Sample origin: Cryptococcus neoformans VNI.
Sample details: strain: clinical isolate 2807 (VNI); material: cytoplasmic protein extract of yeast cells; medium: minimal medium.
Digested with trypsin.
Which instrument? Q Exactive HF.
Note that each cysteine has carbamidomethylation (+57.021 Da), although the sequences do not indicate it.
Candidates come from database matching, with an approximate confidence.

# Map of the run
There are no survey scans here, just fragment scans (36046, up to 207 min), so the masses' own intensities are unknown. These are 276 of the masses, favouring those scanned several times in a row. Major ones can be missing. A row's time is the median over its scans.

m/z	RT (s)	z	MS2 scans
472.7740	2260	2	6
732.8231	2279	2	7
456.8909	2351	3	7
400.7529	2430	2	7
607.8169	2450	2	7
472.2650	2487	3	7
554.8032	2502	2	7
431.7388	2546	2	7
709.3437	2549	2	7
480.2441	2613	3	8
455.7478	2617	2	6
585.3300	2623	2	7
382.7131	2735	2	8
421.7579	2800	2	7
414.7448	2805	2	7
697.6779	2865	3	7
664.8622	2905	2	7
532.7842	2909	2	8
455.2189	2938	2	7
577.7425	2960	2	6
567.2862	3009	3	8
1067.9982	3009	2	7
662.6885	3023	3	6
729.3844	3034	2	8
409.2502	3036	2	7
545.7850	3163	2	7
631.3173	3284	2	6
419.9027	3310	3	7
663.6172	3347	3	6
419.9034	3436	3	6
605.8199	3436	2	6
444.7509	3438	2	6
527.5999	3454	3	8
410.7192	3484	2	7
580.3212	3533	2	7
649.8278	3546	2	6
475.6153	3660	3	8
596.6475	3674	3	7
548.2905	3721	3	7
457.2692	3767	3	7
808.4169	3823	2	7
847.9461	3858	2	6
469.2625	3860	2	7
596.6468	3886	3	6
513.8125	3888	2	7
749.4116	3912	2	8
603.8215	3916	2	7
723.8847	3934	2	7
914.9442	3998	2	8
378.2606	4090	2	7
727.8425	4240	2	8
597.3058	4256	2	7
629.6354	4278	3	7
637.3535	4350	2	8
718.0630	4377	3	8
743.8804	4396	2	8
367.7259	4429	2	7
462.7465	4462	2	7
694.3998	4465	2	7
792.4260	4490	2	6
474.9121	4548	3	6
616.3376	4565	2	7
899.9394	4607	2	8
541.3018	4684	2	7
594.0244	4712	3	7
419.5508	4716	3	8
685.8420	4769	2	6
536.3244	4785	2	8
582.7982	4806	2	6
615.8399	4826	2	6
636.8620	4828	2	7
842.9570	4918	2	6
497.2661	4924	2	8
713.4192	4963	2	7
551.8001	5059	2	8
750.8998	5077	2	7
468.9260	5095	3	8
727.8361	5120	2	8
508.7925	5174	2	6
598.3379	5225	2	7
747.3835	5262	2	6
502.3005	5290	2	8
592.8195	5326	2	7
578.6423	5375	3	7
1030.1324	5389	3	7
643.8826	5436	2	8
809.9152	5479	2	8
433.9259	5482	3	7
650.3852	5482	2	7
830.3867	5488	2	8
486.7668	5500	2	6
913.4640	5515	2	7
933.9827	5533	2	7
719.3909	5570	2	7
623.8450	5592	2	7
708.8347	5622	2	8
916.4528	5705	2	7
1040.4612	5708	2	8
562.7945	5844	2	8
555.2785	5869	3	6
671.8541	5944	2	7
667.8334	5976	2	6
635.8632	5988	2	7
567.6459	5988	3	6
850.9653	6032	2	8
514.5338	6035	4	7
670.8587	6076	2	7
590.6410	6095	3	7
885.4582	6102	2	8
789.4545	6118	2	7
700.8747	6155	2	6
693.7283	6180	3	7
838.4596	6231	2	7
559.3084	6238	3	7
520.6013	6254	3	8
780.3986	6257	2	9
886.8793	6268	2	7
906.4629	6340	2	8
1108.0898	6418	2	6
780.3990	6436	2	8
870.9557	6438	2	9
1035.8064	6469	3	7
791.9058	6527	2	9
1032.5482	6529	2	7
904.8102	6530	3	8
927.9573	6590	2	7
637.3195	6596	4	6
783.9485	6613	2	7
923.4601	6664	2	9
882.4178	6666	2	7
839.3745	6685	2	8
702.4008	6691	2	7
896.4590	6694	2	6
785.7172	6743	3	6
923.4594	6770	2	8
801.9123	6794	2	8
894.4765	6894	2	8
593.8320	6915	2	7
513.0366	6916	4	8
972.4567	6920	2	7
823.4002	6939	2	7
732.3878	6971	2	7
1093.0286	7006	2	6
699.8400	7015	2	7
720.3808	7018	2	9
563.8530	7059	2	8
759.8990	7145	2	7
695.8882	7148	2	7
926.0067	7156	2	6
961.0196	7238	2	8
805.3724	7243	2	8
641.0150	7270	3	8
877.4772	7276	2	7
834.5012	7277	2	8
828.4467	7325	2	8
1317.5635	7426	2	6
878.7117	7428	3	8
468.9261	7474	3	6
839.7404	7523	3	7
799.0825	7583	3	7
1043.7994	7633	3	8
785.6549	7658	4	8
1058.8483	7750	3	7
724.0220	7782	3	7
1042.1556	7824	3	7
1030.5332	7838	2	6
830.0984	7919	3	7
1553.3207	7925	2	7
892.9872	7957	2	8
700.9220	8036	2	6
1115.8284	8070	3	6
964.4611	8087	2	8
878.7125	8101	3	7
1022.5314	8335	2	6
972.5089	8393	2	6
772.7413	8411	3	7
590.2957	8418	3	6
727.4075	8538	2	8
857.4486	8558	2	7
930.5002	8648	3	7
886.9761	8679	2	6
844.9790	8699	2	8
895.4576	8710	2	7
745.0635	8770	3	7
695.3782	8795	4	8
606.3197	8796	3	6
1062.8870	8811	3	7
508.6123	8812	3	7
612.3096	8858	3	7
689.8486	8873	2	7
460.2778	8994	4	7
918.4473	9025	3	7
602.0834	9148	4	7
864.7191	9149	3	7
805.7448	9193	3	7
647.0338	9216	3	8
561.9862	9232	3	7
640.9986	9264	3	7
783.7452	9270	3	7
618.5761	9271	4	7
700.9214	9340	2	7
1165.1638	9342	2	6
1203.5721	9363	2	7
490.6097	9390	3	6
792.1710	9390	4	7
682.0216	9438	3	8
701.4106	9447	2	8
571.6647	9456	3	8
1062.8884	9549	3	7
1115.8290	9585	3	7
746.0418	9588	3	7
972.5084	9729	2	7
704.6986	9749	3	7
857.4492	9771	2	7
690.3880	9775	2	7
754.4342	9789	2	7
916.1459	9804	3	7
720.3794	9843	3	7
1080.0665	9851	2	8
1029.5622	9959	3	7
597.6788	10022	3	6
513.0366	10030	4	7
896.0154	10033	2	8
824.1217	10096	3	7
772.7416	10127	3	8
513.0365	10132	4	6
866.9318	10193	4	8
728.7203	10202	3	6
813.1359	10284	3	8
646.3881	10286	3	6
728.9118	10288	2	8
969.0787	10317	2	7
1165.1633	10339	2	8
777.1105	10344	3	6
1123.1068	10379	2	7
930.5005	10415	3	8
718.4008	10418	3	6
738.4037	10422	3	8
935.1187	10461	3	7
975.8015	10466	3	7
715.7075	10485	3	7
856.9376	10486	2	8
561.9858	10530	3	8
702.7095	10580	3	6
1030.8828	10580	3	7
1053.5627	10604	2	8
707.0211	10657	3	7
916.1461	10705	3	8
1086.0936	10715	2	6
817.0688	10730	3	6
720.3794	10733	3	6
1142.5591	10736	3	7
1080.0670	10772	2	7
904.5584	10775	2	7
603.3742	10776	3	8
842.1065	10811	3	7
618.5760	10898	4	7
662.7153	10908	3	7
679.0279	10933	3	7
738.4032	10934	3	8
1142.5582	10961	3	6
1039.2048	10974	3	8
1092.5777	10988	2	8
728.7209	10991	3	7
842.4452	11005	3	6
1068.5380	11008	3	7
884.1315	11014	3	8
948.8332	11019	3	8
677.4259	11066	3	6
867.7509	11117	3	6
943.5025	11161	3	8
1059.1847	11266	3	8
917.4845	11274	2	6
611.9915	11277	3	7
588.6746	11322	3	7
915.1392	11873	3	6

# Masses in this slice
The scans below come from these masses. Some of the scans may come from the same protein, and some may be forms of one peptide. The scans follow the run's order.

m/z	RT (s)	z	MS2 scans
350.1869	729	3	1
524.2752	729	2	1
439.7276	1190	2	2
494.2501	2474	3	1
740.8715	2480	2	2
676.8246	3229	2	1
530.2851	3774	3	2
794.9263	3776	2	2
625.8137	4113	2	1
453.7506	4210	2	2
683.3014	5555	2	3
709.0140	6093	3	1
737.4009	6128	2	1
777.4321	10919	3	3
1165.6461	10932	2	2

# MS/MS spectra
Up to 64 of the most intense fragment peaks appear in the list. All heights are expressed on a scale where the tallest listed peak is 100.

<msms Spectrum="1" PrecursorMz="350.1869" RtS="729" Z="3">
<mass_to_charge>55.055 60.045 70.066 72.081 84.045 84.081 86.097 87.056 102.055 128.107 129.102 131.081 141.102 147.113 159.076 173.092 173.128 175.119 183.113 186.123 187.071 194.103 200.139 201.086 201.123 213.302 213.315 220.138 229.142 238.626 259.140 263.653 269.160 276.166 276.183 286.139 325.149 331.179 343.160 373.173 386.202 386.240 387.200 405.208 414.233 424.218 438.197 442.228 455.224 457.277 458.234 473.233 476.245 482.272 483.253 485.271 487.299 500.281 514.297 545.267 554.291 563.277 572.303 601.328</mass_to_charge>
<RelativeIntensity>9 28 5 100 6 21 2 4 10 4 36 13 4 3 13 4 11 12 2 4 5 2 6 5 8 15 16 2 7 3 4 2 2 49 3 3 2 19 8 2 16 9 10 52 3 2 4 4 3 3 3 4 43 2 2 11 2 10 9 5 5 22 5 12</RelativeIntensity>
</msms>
Ions assigned:
* 175.119 = y1 +R
* 276.166 = y2 +T
* 405.208 = y3 +E
* 476.245 = y4 +A
* 238.626 = y4²⁺
* 563.277 = y5 +S
* 200.139 = b2 +AK
* 386.202 = b4 +GE
* 485.271 = b5 +V
* 572.303 = b6 +S
* 259.140 = y2-NH3
* 387.200 = y3-H2O
* 194.103 = y3-H2O²⁺
* 458.234 = y4-H2O
* 545.267 = y5-H2O
* 183.113 = b2-NH3
* 554.291 = b6-H2O
* 457.277 = a5
* 131.081 = internal SA-CO
* 159.076 = internal SA
* 173.092 = internal AE-CO
* 186.123 = internal KG
* 187.071 = internal GE
* 201.086 = internal AE
* 286.139 = internal GEV
* 373.173 = internal GEVS
* 414.233 = internal KGEV
* 60.045 = S immonium
* 72.081 = V immonium
* 84.045 = E-H2O immonium
* 84.081 = K-NH3 immonium
* 102.055 = E immonium
Best candidate: AKGEVSAETR isolated at M+1
Certainty: high, 98%
Not ruled out: n/a

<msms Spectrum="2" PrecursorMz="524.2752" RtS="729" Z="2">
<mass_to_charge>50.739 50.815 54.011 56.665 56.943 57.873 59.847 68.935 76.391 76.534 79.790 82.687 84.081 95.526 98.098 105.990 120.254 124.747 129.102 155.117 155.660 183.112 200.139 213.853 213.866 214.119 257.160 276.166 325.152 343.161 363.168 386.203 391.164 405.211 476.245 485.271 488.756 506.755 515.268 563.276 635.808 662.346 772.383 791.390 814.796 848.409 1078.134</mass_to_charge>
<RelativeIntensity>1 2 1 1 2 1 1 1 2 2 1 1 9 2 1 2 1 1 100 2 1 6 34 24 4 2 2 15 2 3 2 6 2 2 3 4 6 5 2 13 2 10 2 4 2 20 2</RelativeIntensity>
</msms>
Ions assigned:
* 276.166 = y2 +TR
* 405.211 = y3 +E
* 476.245 = y4 +A
* 563.276 = y5 +S
* 662.346 = y6 +V
* 791.390 = y7 +E
* 848.409 = y8 +G
* 488.756 = y9²⁺ +K
* 200.139 = b2 +AK
* 257.160 = b3 +G
* 386.203 = b4 +E
* 485.271 = b5 +V
* 772.383 = b8 +SAE
* 183.112 = b2-NH3
* 515.268 = prec-H2O²⁺
* 84.081 = K-NH3 immonium
Best candidate: AKGEVSAETR
Certainty: high, 99%
Not ruled out: n/a

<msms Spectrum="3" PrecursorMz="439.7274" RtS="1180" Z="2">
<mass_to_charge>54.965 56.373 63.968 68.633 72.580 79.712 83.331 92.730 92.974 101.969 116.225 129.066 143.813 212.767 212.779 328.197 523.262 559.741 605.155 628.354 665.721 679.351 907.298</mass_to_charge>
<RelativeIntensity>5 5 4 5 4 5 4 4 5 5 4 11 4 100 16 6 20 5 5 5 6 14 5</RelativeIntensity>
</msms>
Ions assigned:
* 523.262 = y4
* 679.351 = y6 +GV
* 129.066 = b2 +AG
Best candidate: AGAGVGYQR
Certainty: fairly high, 90%
Not ruled out: n/a

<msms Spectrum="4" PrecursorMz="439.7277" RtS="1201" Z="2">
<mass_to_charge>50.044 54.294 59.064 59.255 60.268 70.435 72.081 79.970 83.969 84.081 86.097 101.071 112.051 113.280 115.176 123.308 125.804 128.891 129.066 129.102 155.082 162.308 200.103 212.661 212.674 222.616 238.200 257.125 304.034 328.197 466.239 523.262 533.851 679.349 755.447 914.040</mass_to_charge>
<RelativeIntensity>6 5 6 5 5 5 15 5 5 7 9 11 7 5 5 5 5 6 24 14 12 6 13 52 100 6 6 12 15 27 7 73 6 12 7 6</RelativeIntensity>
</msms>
The same precursor as scan 3 and at about the same time. Shared peaks include that scan's b2, y4 and y6.
Ions assigned:
* 466.239 = y3 +YQR
* 523.262 = y4 +G
* 679.349 = y6 +GV
* 129.066 = b2 +AG
* 200.103 = b3 +A
* 257.125 = b4 +G
* 101.071 = a2
* 72.081 = V immonium
Best candidate: AGAGVGYQR
Certainty: high, 99%
Not ruled out: n/a

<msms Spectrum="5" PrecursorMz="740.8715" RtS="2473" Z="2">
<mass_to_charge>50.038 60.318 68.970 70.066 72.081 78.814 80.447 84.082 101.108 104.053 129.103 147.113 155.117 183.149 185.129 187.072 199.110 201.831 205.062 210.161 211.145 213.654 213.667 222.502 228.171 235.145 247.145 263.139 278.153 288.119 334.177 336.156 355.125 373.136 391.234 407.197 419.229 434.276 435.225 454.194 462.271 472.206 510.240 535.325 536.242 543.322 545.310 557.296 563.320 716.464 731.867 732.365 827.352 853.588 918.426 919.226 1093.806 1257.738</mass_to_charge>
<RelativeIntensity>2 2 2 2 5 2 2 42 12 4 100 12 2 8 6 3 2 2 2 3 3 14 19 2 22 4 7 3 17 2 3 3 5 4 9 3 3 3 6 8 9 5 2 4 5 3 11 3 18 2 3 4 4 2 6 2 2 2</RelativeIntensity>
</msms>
Ions assigned:
* 147.113 = y1 +K
* 278.153 = y2 +M
* 407.197 = y3 +E
* 536.242 = y4 +E
* 918.426 = y8
* 510.240 = y9²⁺ +T
* 228.171 = b2 +KV
* 391.234 = b3 +Y
* 462.271 = b4 +A
* 563.320 = b5 +T
* 129.103 = y1-H2O
* 210.161 = b2-H2O
* 211.145 = b2-NH3
* 545.310 = b5-H2O
* 101.108 = a1
* 434.276 = a4
* 535.325 = a5
* 731.867 = prec-H2O²⁺
* 732.365 = prec-NH3²⁺
* 334.177 = internal VYA
* 336.156 = internal YAT
* 435.225 = internal VYAT
* 70.066 = P immonium
* 72.081 = V immonium
* 84.082 = K-NH3 immonium
* 104.053 = M immonium
Best candidate: KVYATPGVEEEMK
Certainty: high, 99%
Not ruled out: n/a

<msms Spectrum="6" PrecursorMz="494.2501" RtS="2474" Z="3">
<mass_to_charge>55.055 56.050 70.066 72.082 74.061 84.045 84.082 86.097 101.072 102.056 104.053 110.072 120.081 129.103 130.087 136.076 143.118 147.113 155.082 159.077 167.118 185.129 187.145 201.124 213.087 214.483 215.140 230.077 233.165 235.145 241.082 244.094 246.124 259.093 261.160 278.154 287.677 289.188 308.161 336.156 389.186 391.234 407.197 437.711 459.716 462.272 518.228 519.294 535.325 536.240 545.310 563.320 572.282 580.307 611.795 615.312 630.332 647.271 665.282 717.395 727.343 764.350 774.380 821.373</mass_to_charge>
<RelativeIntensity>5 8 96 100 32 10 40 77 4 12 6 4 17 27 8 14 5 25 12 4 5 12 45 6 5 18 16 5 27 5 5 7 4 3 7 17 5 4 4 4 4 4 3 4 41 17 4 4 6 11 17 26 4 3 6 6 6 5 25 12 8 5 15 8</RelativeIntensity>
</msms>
The same neutral mass as scan 5, at another charge and at about the same time. Shared peaks include scan 5's b3, b4, b5, y1, y2, y3 and y4.
Ions assigned:
* 147.113 = y1 +K
* 74.061 = y1²⁺
* 278.154 = y2 +M
* 407.197 = y3 +E
* 536.240 = y4 +E
* 665.282 = y5 +E
* 764.350 = y6 +V
* 821.373 = y7 +G
* 459.716 = y8²⁺ +P
* 391.234 = b3 +KVY
* 462.272 = b4 +A
* 563.320 = b5 +T
* 717.395 = b7 +PG
* 129.103 = y1-H2O
* 130.087 = y1-NH3
* 389.186 = y3-H2O
* 518.228 = y4-H2O
* 647.271 = y5-H2O
* 545.310 = b5-H2O
* 535.325 = a5
* 155.082 = internal PG
* 241.082 = internal EE-H2O
* 259.093 = internal EE
* 336.156 = internal YAT
* 70.066 = P immonium
* 72.082 = V immonium
* 84.045 = E-H2O immonium
* 84.082 = K-NH3 immonium
* 102.056 = E immonium
* 104.053 = M immonium
* 136.076 = Y immonium
Best candidate: KVYATPGVEEEMK
Certainty: high, 99%
Not ruled out: n/a

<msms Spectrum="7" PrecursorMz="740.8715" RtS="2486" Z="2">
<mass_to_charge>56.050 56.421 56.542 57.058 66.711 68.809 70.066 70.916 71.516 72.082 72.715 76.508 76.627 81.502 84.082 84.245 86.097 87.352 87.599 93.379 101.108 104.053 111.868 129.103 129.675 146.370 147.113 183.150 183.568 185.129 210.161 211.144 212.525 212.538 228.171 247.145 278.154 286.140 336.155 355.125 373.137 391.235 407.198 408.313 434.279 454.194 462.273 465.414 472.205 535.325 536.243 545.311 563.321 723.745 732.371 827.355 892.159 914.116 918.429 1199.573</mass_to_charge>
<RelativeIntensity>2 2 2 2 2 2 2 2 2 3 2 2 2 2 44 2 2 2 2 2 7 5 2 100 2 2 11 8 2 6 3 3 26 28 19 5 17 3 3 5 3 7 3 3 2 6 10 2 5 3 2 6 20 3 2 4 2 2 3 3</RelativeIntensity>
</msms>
Same precursor as scan 5 and at about the same time. The peaks in common include that scan's b3, b4, b5, y1, y2, y3, y4 and y8.
Ions assigned:
* 147.113 = y1 +K
* 278.154 = y2 +M
* 407.198 = y3 +E
* 536.243 = y4 +E
* 918.429 = y8
* 228.171 = b2 +KV
* 391.235 = b3 +Y
* 462.273 = b4 +A
* 563.321 = b5 +T
* 129.103 = y1-H2O
* 210.161 = b2-H2O
* 211.144 = b2-NH3
* 545.311 = b5-H2O
* 101.108 = a1
* 434.279 = a4
* 535.325 = a5
* 286.140 = internal GVE
* 336.155 = internal YAT
* 70.066 = P immonium
* 72.082 = V immonium
* 84.082 = K-NH3 immonium
* 104.053 = M immonium
Best candidate: KVYATPGVEEEMK
Certainty: high, 99%
Not ruled out: n/a

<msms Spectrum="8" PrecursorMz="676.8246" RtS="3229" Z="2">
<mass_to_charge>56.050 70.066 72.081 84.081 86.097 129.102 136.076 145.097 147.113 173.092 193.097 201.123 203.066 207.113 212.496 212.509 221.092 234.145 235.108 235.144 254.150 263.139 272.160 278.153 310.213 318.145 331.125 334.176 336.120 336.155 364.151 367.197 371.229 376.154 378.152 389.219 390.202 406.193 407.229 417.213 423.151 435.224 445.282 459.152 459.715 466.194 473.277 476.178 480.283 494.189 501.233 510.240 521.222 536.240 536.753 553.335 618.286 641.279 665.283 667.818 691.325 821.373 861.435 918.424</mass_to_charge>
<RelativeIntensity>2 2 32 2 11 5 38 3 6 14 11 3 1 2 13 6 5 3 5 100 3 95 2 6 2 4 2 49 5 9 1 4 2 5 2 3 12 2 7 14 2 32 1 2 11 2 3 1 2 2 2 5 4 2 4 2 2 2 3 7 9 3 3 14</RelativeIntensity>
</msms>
Relative to scan 5, this peptide measures about 128.09 Da lighter. Shared peaks include that scan's y1, y2, y4, y8 and y9²⁺. Shifted by that mass: scan 5's b3 to 263.139 (b2 here), b4 to 334.176 (b3 here), b5 to 435.224 (b4 here).
Ions assigned:
* 147.113 = y1 +K
* 278.153 = y2 +M
* 536.240 = y4 +EE
* 665.283 = y5 +E
* 821.373 = y7 +GV
* 918.424 = y8 +P
* 459.715 = y8²⁺
* 510.240 = y9²⁺ +T
* 263.139 = b2 +VY
* 334.176 = b3 +A
* 435.224 = b4 +T
* 129.102 = y1-H2O
* 501.233 = y9-H2O²⁺
* 536.753 = y10-H2O²⁺
* 618.286 = y11-H2O²⁺
* 417.213 = b4-H2O
* 235.144 = a2
* 407.229 = a4
* 667.818 = prec-H2O²⁺
* 145.097 = internal AT-CO
* 173.092 = internal AT
* 207.113 = internal YA-CO
* 235.108 = internal YA
* 254.150 = internal PGV
* 318.145 = internal YAT-H2O
* 336.155 = internal YAT
* 641.279 = internal PGVEEE
* 70.066 = P immonium
* 72.081 = V immonium
* 84.081 = K-NH3 immonium
* 136.076 = Y immonium
Best candidate: VYATPGVEEEMK
Certainty: high, 99%
Not ruled out: n/a
Apparently also in the isolation window: GYDSAGIGIDGDSK (2+), giving b2 221.092, y2 234.145, b3 336.120, y4 406.193, b4 423.151, b5 494.189, y5 521.222, y7 691.325, y9 861.435

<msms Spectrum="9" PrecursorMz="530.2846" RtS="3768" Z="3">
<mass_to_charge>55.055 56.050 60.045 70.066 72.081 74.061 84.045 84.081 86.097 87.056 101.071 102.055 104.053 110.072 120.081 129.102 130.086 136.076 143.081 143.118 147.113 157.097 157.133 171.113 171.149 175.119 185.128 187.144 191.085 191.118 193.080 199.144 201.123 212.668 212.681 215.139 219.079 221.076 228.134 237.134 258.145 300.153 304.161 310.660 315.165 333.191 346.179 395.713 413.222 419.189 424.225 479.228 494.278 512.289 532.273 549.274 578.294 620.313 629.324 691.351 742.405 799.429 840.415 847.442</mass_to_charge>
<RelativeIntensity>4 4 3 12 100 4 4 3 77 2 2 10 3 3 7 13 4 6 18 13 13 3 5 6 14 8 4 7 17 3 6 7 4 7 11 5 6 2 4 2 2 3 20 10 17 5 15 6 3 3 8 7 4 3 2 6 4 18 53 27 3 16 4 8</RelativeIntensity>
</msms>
Ions assigned:
* 175.119 = y1 +R
* 304.161 = y2 +E
* 419.189 = y3 +D
* 532.273 = y4 +L
* 629.324 = y5 +P
* 315.165 = y5²⁺
* 742.405 = y6 +L
* 799.429 = y7 +G
* 237.134 = b2 +HV
* 549.274 = b6
* 620.313 = b7 +A
* 310.660 = b7²⁺
* 691.351 = b8 +A
* 346.179 = b8²⁺
* 395.713 = b9²⁺ +V
* 847.442 = b10 +G
* 424.225 = b10²⁺
* 129.102 = internal VG-CO
* 143.081 = internal AA
* 143.118 = internal AV-CO
* 157.097 = internal VG
* 171.113 = internal AV
* 228.134 = internal AVG
* 60.045 = S immonium
* 70.066 = P immonium
* 72.081 = V immonium
* 84.045 = E-H2O immonium
* 86.097 = L/I immonium
* 102.055 = E immonium
* 110.072 = H immonium
Best candidate: HVSPAGAAVGLPLDER
Certainty: high, 99%
Not ruled out: n/a

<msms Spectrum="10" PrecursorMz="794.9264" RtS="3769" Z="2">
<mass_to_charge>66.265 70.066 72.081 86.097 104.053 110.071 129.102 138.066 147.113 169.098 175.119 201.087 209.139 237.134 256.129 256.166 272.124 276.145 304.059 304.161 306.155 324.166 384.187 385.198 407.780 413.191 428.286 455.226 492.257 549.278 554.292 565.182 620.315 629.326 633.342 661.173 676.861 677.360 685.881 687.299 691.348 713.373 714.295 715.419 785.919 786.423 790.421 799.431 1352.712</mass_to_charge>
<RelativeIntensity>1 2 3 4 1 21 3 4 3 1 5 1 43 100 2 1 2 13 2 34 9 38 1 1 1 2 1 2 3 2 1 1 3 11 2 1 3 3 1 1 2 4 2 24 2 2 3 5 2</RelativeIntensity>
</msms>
Same neutral mass as scan 9, at another charge and at about the same time. The peaks in common include scan 9's b2, b6, b7, b8, y1, y2, y5 and y7.
Ions assigned:
* 175.119 = y1 +R
* 304.161 = y2 +E
* 629.326 = y5 +PLD
* 799.431 = y7 +GL
* 633.342 = y13²⁺
* 1352.712 = y14 +S
* 676.861 = y14²⁺
* 237.134 = b2 +HV
* 324.166 = b3 +S
* 492.257 = b5 +PA
* 549.278 = b6 +G
* 620.315 = b7 +A
* 691.348 = b8 +A
* 790.421 = b9 +V
* 306.155 = b3-H2O
* 209.139 = a2
* 785.919 = prec-H2O²⁺
* 169.098 = internal PA
* 256.129 = internal SPA
* 70.066 = P immonium
* 72.081 = V immonium
* 86.097 = L/I immonium
* 110.071 = H immonium
* 677.360 = y14²⁺ isotope
* 786.423 = prec-H2O²⁺ isotope
Best candidate: HVSPAGAAVGLPLDER
Certainty: high, 99%
Not ruled out: n/a

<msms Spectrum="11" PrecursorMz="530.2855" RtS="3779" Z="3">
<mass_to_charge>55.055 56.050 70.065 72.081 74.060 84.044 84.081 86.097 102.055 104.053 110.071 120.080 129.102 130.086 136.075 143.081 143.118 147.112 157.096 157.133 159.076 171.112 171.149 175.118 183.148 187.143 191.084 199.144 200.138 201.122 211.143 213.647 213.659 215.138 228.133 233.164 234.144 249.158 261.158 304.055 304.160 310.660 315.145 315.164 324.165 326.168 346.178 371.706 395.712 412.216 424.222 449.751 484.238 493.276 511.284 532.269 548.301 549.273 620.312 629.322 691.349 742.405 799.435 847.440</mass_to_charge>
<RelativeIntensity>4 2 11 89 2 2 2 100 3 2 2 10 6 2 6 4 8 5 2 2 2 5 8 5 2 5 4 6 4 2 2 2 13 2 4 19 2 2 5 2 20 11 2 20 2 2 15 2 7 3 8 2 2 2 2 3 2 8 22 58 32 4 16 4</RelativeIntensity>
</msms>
The same precursor as scan 9 and at about the same time. Recurring here: scan 9's b10, b10²⁺, y1, y2, y4, y5, y5²⁺ and y6.
Ions assigned:
* 175.118 = y1 +R
* 304.160 = y2 +E
* 532.269 = y4 +LD
* 629.322 = y5 +P
* 315.164 = y5²⁺
* 742.405 = y6 +L
* 371.706 = y6²⁺
* 449.751 = y8²⁺ +VG
* 324.165 = b3 +HVS
* 549.273 = b6 +PAG
* 620.312 = b7 +A
* 310.660 = b7²⁺
* 691.349 = b8 +A
* 346.178 = b8²⁺
* 395.712 = b9²⁺ +V
* 847.440 = b10 +G
* 424.222 = b10²⁺
* 129.102 = internal VG-CO
* 143.081 = internal AA
* 143.118 = internal AV-CO
* 157.096 = internal VG
* 171.112 = internal AV
* 183.148 = internal LP-CO
* 211.143 = internal LP
* 228.133 = internal AVG
* 326.168 = internal PLD
* 70.065 = P immonium
* 72.081 = V immonium
* 84.044 = E-H2O immonium
* 86.097 = L/I immonium
* 102.055 = E immonium
* 110.071 = H immonium
Best candidate: HVSPAGAAVGLPLDER
Certainty: high, 99%
Not ruled out: n/a

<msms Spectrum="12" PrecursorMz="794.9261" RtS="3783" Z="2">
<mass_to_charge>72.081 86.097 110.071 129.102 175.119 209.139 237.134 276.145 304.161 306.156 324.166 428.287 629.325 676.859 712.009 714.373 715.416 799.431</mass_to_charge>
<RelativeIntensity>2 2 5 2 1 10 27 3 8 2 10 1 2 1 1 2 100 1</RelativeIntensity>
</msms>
The same precursor as scan 10 and at about the same time. The peaks in common include that scan's b2, b3, y1, y2, y5, y7 and y14²⁺.
Ions assigned:
* 175.119 = y1 +R
* 304.161 = y2 +E
* 629.325 = y5 +PLD
* 799.431 = y7 +GL
* 676.859 = y14²⁺
* 237.134 = b2 +HV
* 324.166 = b3 +S
* 306.156 = b3-H2O
* 209.139 = a2
* 72.081 = V immonium
* 86.097 = L/I immonium
* 110.071 = H immonium
Best candidate: HVSPAGAAVGLPLDER
Certainty: fairly high, 90%
Not ruled out: n/a

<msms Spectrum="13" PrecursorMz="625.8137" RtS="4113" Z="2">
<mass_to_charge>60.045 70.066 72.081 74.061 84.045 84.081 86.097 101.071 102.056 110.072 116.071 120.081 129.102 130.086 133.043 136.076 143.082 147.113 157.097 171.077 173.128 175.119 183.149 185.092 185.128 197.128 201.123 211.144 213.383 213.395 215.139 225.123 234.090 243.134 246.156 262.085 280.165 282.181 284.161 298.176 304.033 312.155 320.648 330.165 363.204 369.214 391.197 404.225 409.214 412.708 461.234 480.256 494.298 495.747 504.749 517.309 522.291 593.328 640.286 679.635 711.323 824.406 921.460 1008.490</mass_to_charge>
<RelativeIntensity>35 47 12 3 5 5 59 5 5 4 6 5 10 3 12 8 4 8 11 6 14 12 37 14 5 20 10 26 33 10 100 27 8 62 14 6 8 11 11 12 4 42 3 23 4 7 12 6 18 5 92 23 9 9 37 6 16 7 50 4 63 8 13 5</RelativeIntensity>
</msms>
Ions assigned:
* 175.119 = y1 +R
* 246.156 = y2 +A
* 409.214 = y3 +Y
* 480.256 = y4 +A
* 640.286 = y5 +C
* 320.648 = y5²⁺
* 711.323 = y6 +A
* 824.406 = y7 +L
* 412.708 = y7²⁺
* 921.460 = y8 +P
* 461.234 = y8²⁺
* 1008.490 = y9 +S
* 504.749 = y9²⁺
* 243.134 = b2 +EL
* 330.165 = b3 +S
* 495.747 = y9-H2O²⁺
* 225.123 = b2-H2O
* 312.155 = b3-H2O
* 522.291 = b5-H2O
* 593.328 = b6-H2O
* 102.056 = a1
* 215.139 = a2
* 157.097 = internal SP-CO
* 173.128 = internal LS-CO
* 183.149 = internal PL-CO
* 185.092 = internal SP
* 185.128 = internal LA
* 201.123 = internal LS
* 211.144 = internal PL
* 280.165 = internal LSP-H2O
* 282.181 = internal PLA
* 298.176 = internal LSP
* 369.214 = internal SPLA
* 60.045 = S immonium
* 70.066 = P immonium
* 84.045 = E-H2O immonium
* 86.097 = L/I immonium
* 133.043 = C(cam) immonium
* 136.076 = Y immonium
Best candidate: ELSPLACAYAR
Certainty: high, 99%
Not ruled out: n/a

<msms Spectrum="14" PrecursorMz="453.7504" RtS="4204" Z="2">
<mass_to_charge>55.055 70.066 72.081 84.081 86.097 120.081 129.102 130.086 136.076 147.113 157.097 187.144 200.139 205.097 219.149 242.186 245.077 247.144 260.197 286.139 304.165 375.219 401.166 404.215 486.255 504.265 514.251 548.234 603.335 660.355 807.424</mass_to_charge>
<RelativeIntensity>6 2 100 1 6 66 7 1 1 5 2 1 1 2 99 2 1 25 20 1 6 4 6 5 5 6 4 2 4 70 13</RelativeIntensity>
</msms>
Ions assigned:
* 147.113 = y1 +K
* 260.197 = y2 +L
* 375.219 = y3 +D
* 504.265 = y4 +E
* 603.335 = y5 +V
* 660.355 = y6 +G
* 807.424 = y7 +F
* 404.215 = y7²⁺
* 247.144 = b2 +VF
* 304.165 = b3 +G
* 129.102 = y1-H2O
* 130.086 = y1-NH3
* 242.186 = y2-H2O
* 486.255 = y4-H2O
* 219.149 = a2
* 157.097 = internal GV
* 205.097 = internal FG
* 245.077 = internal ED
* 286.139 = internal GVE
* 401.166 = internal GVED
* 72.081 = V immonium
* 84.081 = K-NH3 immonium
* 86.097 = L/I immonium
* 120.081 = F immonium
Best candidate: VFGVEDLK
Certainty: high, 99%
Not ruled out: n/a

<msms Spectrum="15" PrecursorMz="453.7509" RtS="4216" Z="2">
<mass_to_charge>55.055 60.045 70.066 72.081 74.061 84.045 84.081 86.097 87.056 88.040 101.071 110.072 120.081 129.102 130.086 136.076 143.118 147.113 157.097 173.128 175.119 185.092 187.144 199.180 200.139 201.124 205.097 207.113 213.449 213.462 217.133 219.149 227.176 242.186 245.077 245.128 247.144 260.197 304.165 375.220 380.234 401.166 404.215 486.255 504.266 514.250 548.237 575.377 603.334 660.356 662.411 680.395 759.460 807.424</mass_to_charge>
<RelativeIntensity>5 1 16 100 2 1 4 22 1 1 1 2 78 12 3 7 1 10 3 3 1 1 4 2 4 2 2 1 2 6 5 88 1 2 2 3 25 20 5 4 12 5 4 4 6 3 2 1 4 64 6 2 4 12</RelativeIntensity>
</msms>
Same precursor as scan 14 and at about the same time. The peaks in common include that scan's y1, y2, y3, y4, y5, y6, y7 and y7²⁺.
Ions assigned:
* 147.113 = y1 +K
* 260.197 = y2 +L
* 375.220 = y3 +D
* 504.266 = y4 +E
* 603.334 = y5 +V
* 660.356 = y6 +G
* 807.424 = y7 +F
* 404.215 = y7²⁺
* 247.144 = b2 +VF
* 304.165 = b3 +G
* 129.102 = y1-H2O
* 130.086 = y1-NH3
* 242.186 = y2-H2O
* 486.255 = y4-H2O
* 219.149 = a2
* 157.097 = internal GV
* 205.097 = internal FG
* 245.077 = internal ED
* 401.166 = internal GVED
* 72.081 = V immonium
* 84.045 = E-H2O immonium
* 84.081 = K-NH3 immonium
* 86.097 = L/I immonium
* 88.040 = D immonium
* 120.081 = F immonium
Best candidate: VFGVEDLK
Certainty: high, 99%
Not ruled out: n/a

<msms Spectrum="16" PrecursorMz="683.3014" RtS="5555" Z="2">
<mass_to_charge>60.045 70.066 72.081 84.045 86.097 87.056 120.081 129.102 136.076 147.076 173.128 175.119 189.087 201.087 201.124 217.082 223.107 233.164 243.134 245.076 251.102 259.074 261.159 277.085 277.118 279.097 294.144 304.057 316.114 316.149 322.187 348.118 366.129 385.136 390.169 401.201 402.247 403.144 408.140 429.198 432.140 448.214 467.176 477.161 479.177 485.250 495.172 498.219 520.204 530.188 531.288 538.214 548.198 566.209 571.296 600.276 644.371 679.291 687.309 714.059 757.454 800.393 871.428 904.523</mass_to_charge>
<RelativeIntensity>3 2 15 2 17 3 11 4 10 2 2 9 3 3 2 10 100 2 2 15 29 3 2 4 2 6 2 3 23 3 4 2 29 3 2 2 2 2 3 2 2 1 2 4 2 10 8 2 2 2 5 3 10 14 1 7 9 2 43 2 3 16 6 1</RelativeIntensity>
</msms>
Ions assigned:
* 175.119 = y1 +R
* 322.187 = y2 +F
* 485.250 = y3 +Y
* 600.276 = y4 +D
* 687.309 = y5 +S
* 800.393 = y6 +I
* 871.428 = y7 +A
* 251.102 = b2 +SY
* 366.129 = b3 +D
* 495.172 = b4 +E
* 566.209 = b5 +A
* 679.291 = b6 +I
* 348.118 = b3-H2O
* 477.161 = b4-H2O
* 548.198 = b5-H2O
* 60.045 = a1
* 223.107 = a2
* 467.176 = a4
* 538.214 = a5
* 173.128 = internal IS-CO
* 201.087 = internal EA
* 201.124 = internal IS
* 245.076 = internal DE
* 279.097 = internal YD
* 316.114 = internal DEA
* 401.201 = internal EAIS
* 408.140 = internal YDE
* 429.198 = internal DEAI
* 479.177 = internal YDEA
* 84.045 = E-H2O immonium
* 86.097 = L/I immonium
* 120.081 = F immonium
* 136.076 = Y immonium
Best candidate: SYDEAISDYFR
Certainty: high, 99%
Not ruled out: n/a
Apparently also in the isolation window: SEVLKGENGQVFLLENLR (3+), giving b2 217.082, b3 316.149, y3 402.247, y4 531.288, y5 644.371, y6 757.454, y7 904.523

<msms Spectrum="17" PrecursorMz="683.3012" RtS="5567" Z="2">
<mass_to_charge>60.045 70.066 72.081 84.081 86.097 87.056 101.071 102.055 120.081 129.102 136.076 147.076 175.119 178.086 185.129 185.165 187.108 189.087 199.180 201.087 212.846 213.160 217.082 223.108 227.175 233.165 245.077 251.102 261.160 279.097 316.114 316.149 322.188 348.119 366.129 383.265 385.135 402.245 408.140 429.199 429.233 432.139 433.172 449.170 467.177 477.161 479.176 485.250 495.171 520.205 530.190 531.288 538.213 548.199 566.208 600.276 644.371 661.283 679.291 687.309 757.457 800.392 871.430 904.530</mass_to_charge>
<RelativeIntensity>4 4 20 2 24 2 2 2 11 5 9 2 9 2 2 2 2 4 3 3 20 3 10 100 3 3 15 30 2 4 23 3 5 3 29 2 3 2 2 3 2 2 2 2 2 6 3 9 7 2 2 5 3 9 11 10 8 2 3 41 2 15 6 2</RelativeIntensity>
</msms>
Same precursor as scan 16 and at about the same time. Shared peaks include that scan's b6, y1, y2, y3, y4, y5, y6 and y7.
Ions assigned:
* 175.119 = y1 +R
* 322.188 = y2 +F
* 485.250 = y3 +Y
* 600.276 = y4 +D
* 687.309 = y5 +S
* 800.392 = y6 +I
* 871.430 = y7 +A
* 251.102 = b2 +SY
* 366.129 = b3 +D
* 495.171 = b4 +E
* 566.208 = b5 +A
* 679.291 = b6 +I
* 348.119 = b3-H2O
* 477.161 = b4-H2O
* 548.199 = b5-H2O
* 661.283 = b6-H2O
* 60.045 = a1
* 223.108 = a2
* 467.177 = a4
* 538.213 = a5
* 185.129 = internal AI
* 201.087 = internal EA
* 245.077 = internal DE
* 279.097 = internal YD
* 316.114 = internal DEA
* 408.140 = internal YDE
* 429.199 = internal DEAI
* 479.176 = internal YDEA
* 86.097 = L/I immonium
* 102.055 = E immonium
* 120.081 = F immonium
* 136.076 = Y immonium
Best candidate: SYDEAISDYFR
Certainty: high, 99%
Not ruled out: n/a
Apparently also in the isolation window: SEVLKGENGQVFLLENLR (3+), giving b2 217.082, b3 316.149, y3 402.245, b4 429.233, y4 531.288, y5 644.371, y6 757.457, y7 904.530

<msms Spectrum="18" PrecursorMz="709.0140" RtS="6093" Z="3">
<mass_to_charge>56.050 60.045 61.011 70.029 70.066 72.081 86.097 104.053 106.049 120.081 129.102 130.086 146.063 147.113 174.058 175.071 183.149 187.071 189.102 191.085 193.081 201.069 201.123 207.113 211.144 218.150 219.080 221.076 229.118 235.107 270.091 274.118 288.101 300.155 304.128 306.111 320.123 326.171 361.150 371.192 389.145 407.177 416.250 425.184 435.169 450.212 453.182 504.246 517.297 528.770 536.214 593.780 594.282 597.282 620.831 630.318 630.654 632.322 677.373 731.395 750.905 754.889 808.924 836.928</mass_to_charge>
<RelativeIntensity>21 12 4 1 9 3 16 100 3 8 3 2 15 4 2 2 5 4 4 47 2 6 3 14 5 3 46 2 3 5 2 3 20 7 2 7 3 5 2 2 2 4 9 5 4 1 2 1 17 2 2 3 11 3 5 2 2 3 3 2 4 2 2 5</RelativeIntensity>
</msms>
Ions assigned:
* 147.113 = y1 +K
* 218.150 = y2 +A
* 416.250 = y4 +PT
* 517.297 = y5 +T
* 632.322 = y6 +D
* 731.395 = y7 +V
* 528.770 = y10²⁺ +SHT
* 620.831 = y12²⁺ +AL
* 677.373 = y13²⁺ +I
* 750.905 = y14²⁺ +F
* 836.928 = y16²⁺ +GD
* 219.080 = b2 +MS
* 306.111 = b3 +S
* 453.182 = b4 +F
* 129.102 = y1-H2O
* 130.086 = y1-NH3
* 201.123 = y2-NH3
* 201.069 = b2-H2O
* 288.101 = b3-H2O
* 435.169 = b4-H2O
* 191.085 = a2
* 425.184 = a4
* 175.071 = internal SS
* 207.113 = internal SF-CO
* 235.107 = internal SF
* 300.155 = internal TPT
* 320.123 = internal FGD
* 371.192 = internal TPTA
* 60.045 = S immonium
* 70.066 = P immonium
* 72.081 = V immonium
* 86.097 = L/I immonium
* 104.053 = M immonium
* 120.081 = F immonium
Best candidate: MSSFGDFIALSHTVDTPTAK
Certainty: high, 99%
Not ruled out: n/a

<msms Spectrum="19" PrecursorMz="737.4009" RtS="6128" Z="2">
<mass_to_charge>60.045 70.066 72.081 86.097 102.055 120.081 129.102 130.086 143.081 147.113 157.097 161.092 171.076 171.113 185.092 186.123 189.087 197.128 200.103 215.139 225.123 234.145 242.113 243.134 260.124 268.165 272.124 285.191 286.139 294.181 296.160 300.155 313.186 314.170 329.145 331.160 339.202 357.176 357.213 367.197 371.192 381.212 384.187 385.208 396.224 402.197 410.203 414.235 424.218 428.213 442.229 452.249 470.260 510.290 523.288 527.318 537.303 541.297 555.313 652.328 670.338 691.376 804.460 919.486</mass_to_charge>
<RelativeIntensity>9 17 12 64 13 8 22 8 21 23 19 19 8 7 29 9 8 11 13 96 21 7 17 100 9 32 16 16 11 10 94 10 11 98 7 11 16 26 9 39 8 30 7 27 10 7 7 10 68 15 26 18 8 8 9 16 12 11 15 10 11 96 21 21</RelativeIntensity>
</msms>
Ions assigned:
* 147.113 = y1 +K
* 294.181 = y2 +F
* 381.212 = y3 +S
* 452.249 = y4 +A
* 523.288 = y5 +A
* 691.376 = y7 +PA
* 804.460 = y8 +L
* 919.486 = y9 +D
* 243.134 = b2 +EL
* 314.170 = b3 +A
* 385.208 = b4 +A
* 442.229 = b5 +G
* 555.313 = b6 +L
* 670.338 = b7 +D
* 129.102 = y1-H2O
* 130.086 = y1-NH3
* 225.123 = b2-H2O
* 296.160 = b3-H2O
* 367.197 = b4-H2O
* 424.218 = b5-H2O
* 537.303 = b6-H2O
* 652.328 = b7-H2O
* 102.055 = a1
* 215.139 = a2
* 357.213 = a4
* 414.235 = a5
* 527.318 = a6
* 143.081 = internal AA
* 171.113 = internal GL
* 200.103 = internal AAG
* 286.139 = internal GLD
* 313.186 = internal LAAG
* 357.176 = internal AGLD
* 60.045 = S immonium
* 70.066 = P immonium
* 86.097 = L/I immonium
* 120.081 = F immonium
Best candidate: ELAAGLDLPAAASFK
Certainty: high, 99%
Not ruled out: n/a

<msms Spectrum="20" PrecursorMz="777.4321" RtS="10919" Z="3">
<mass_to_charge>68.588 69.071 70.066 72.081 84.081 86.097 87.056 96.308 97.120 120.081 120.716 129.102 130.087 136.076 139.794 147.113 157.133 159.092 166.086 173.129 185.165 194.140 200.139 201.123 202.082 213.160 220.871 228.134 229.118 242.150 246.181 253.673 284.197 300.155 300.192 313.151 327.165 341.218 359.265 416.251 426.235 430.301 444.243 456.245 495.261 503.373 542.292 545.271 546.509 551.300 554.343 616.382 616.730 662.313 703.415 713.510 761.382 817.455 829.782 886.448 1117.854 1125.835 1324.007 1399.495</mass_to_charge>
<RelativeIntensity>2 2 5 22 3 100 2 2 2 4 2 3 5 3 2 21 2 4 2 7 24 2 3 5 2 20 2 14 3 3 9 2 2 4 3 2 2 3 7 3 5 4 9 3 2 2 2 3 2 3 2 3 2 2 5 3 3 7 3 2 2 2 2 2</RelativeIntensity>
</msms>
Ions assigned:
* 147.113 = y1 +K
* 246.181 = y2 +V
* 359.265 = y3 +L
* 430.301 = y4 +A
* 616.382 = y5 +W
* 703.415 = y6 +S
* 817.455 = y7 +N
* 213.160 = b2 +VL
* 300.192 = b3 +S
* 444.243 = b5 +GS
* 761.382 = b8 +PGY
* 129.102 = y1-H2O
* 130.087 = y1-NH3
* 426.235 = b5-H2O
* 185.165 = a2
* 416.251 = a5
* 173.129 = internal LS-CO
* 200.139 = internal IN-CO
* 201.123 = internal LS
* 202.082 = internal NS
* 228.134 = internal IN
* 229.118 = internal LD
* 284.197 = internal ALV
* 300.155 = internal LDA
* 341.218 = internal INL
* 456.245 = internal NLLD
* 545.271 = internal PGYIN
* 70.066 = P immonium
* 72.081 = V immonium
* 84.081 = K-NH3 immonium
* 86.097 = L/I immonium
* 87.056 = N immonium
* 136.076 = Y immonium
* 159.092 = W immonium
Best candidate: VLSGSPGYINLLDALNSWALVK
Certainty: high, 99%
Not ruled out: n/a

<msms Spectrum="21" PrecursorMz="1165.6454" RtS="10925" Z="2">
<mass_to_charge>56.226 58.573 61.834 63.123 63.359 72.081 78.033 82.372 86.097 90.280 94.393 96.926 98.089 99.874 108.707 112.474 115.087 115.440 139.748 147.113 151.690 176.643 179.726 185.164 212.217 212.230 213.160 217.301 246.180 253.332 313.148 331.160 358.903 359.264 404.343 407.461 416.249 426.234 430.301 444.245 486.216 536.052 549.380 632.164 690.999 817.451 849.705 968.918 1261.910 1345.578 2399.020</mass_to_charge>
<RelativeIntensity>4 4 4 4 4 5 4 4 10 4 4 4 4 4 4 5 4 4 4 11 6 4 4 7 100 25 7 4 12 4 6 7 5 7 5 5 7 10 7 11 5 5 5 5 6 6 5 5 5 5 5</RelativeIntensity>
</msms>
Same neutral mass as scan 20, at another charge and at about the same time. The peaks in common include scan 20's b2, b5, y1, y2, y3, y4 and y7.
Ions assigned:
* 147.113 = y1 +K
* 246.180 = y2 +V
* 359.264 = y3 +L
* 430.301 = y4 +A
* 817.451 = y7 +NSW
* 213.160 = b2 +VL
* 444.245 = b5 +SGS
* 426.234 = b5-H2O
* 185.164 = a2
* 416.249 = a5
* 72.081 = V immonium
* 86.097 = L/I immonium
Best candidate: VLSGSPGYINLLDALNSWALVK
Certainty: fairly high, 90%
Not ruled out: n/a

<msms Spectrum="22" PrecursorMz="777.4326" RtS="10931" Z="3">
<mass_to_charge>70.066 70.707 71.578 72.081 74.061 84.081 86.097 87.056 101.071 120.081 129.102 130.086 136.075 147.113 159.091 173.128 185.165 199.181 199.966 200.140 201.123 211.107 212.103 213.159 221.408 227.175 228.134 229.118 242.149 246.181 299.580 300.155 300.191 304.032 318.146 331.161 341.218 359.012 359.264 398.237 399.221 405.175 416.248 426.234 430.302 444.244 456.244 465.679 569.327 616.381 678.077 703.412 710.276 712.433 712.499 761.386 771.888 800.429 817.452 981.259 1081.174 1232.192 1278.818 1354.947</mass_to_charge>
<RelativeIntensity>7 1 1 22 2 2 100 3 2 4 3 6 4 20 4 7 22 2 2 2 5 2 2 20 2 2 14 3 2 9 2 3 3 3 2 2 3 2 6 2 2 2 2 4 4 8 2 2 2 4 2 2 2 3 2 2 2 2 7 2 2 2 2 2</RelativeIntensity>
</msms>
Same neutral mass as scan 21, in a different charge state and at about the same time. Shared peaks include that scan's b2, b5, y1, y2, y3, y4 and y7.
Ions assigned:
* 147.113 = y1 +K
* 74.061 = y1²⁺
* 246.181 = y2 +V
* 359.264 = y3 +L
* 430.302 = y4 +A
* 616.381 = y5 +W
* 703.412 = y6 +S
* 817.452 = y7 +N
* 213.159 = b2 +VL
* 300.191 = b3 +S
* 444.244 = b5 +GS
* 761.386 = b8 +PGY
* 129.102 = y1-H2O
* 130.086 = y1-NH3
* 800.429 = y7-NH3
* 426.234 = b5-H2O
* 185.165 = a2
* 416.248 = a5
* 173.128 = internal LS-CO
* 199.181 = internal LL-CO
* 200.140 = internal IN-CO
* 201.123 = internal LS
* 227.175 = internal LL
* 228.134 = internal IN
* 229.118 = internal LD
* 300.155 = internal LDA
* 318.146 = internal PGY
* 341.218 = internal INL
* 405.175 = internal SPGY
* 456.244 = internal NLLD
* 70.066 = P immonium
* 72.081 = V immonium
* 84.081 = K-NH3 immonium
* 86.097 = L/I immonium
* 87.056 = N immonium
* 136.075 = Y immonium
* 159.091 = W immonium
Best candidate: VLSGSPGYINLLDALNSWALVK
Certainty: high, 99%
Not ruled out: n/a

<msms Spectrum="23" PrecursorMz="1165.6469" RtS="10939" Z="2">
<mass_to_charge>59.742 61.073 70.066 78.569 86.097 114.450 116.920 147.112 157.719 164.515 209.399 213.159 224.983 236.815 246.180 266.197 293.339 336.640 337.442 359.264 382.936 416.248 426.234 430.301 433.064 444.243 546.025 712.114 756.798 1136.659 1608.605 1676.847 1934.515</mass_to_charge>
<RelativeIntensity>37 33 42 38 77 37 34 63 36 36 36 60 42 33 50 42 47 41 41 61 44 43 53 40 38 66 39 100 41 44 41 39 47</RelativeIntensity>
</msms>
The same precursor as scan 21 and at about the same time. Shared peaks include scan 21's b2, b5, y1, y2, y3 and y4.
Ions assigned:
* 147.112 = y1 +K
* 246.180 = y2 +V
* 359.264 = y3 +L
* 430.301 = y4 +A
* 213.159 = b2 +VL
* 444.243 = b5 +SGS
* 426.234 = b5-H2O
* 416.248 = a5
* 70.066 = P immonium
* 86.097 = L/I immonium
Best candidate: VLSGSPGYINLLDALNSWALVK
Certainty: fairly high, 90%
Not ruled out: n/a

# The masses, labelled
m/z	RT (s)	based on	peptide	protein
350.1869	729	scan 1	AKGEVSAETR isolated at M+1	ADE16
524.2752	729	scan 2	AKGEVSAETR	ADE16
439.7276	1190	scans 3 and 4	AGAGVGYQR	ADE16
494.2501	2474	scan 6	KVYATPGVEEEMK	ADE16
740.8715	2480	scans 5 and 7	KVYATPGVEEEMK	ADE16
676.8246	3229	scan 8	VYATPGVEEEMK	ADE16
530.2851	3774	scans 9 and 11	HVSPAGAAVGLPLDER	ADE16
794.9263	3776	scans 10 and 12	HVSPAGAAVGLPLDER	ADE16
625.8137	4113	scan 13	ELSPLACAYAR	ADE16
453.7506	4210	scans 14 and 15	VFGVEDLK	ADE16
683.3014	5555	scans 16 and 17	SYDEAISDYFR	ADE16
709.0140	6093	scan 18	MSSFGDFIALSHTVDTPTAK	ADE16
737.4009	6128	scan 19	ELAAGLDLPAAASFK	ADE16
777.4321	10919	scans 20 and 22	VLSGSPGYINLLDALNSWALVK	ADE16
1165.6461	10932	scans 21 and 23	VLSGSPGYINLLDALNSWALVK	ADE16

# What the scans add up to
- Scans 1, 2, 3, 4, 5, 6, 7, 8, 9, 10, 11, 12, 13, 14, 15, 16, 17, 18, 19, 20, 21, 22 and 23: 11 peptides of Bifunctional purine biosynthesis protein ADE16 (ADE16, J9VJP1). These scans cover residues 161-170, 183-215, 242-294, 298-316 and 323-342 of its 605 residues.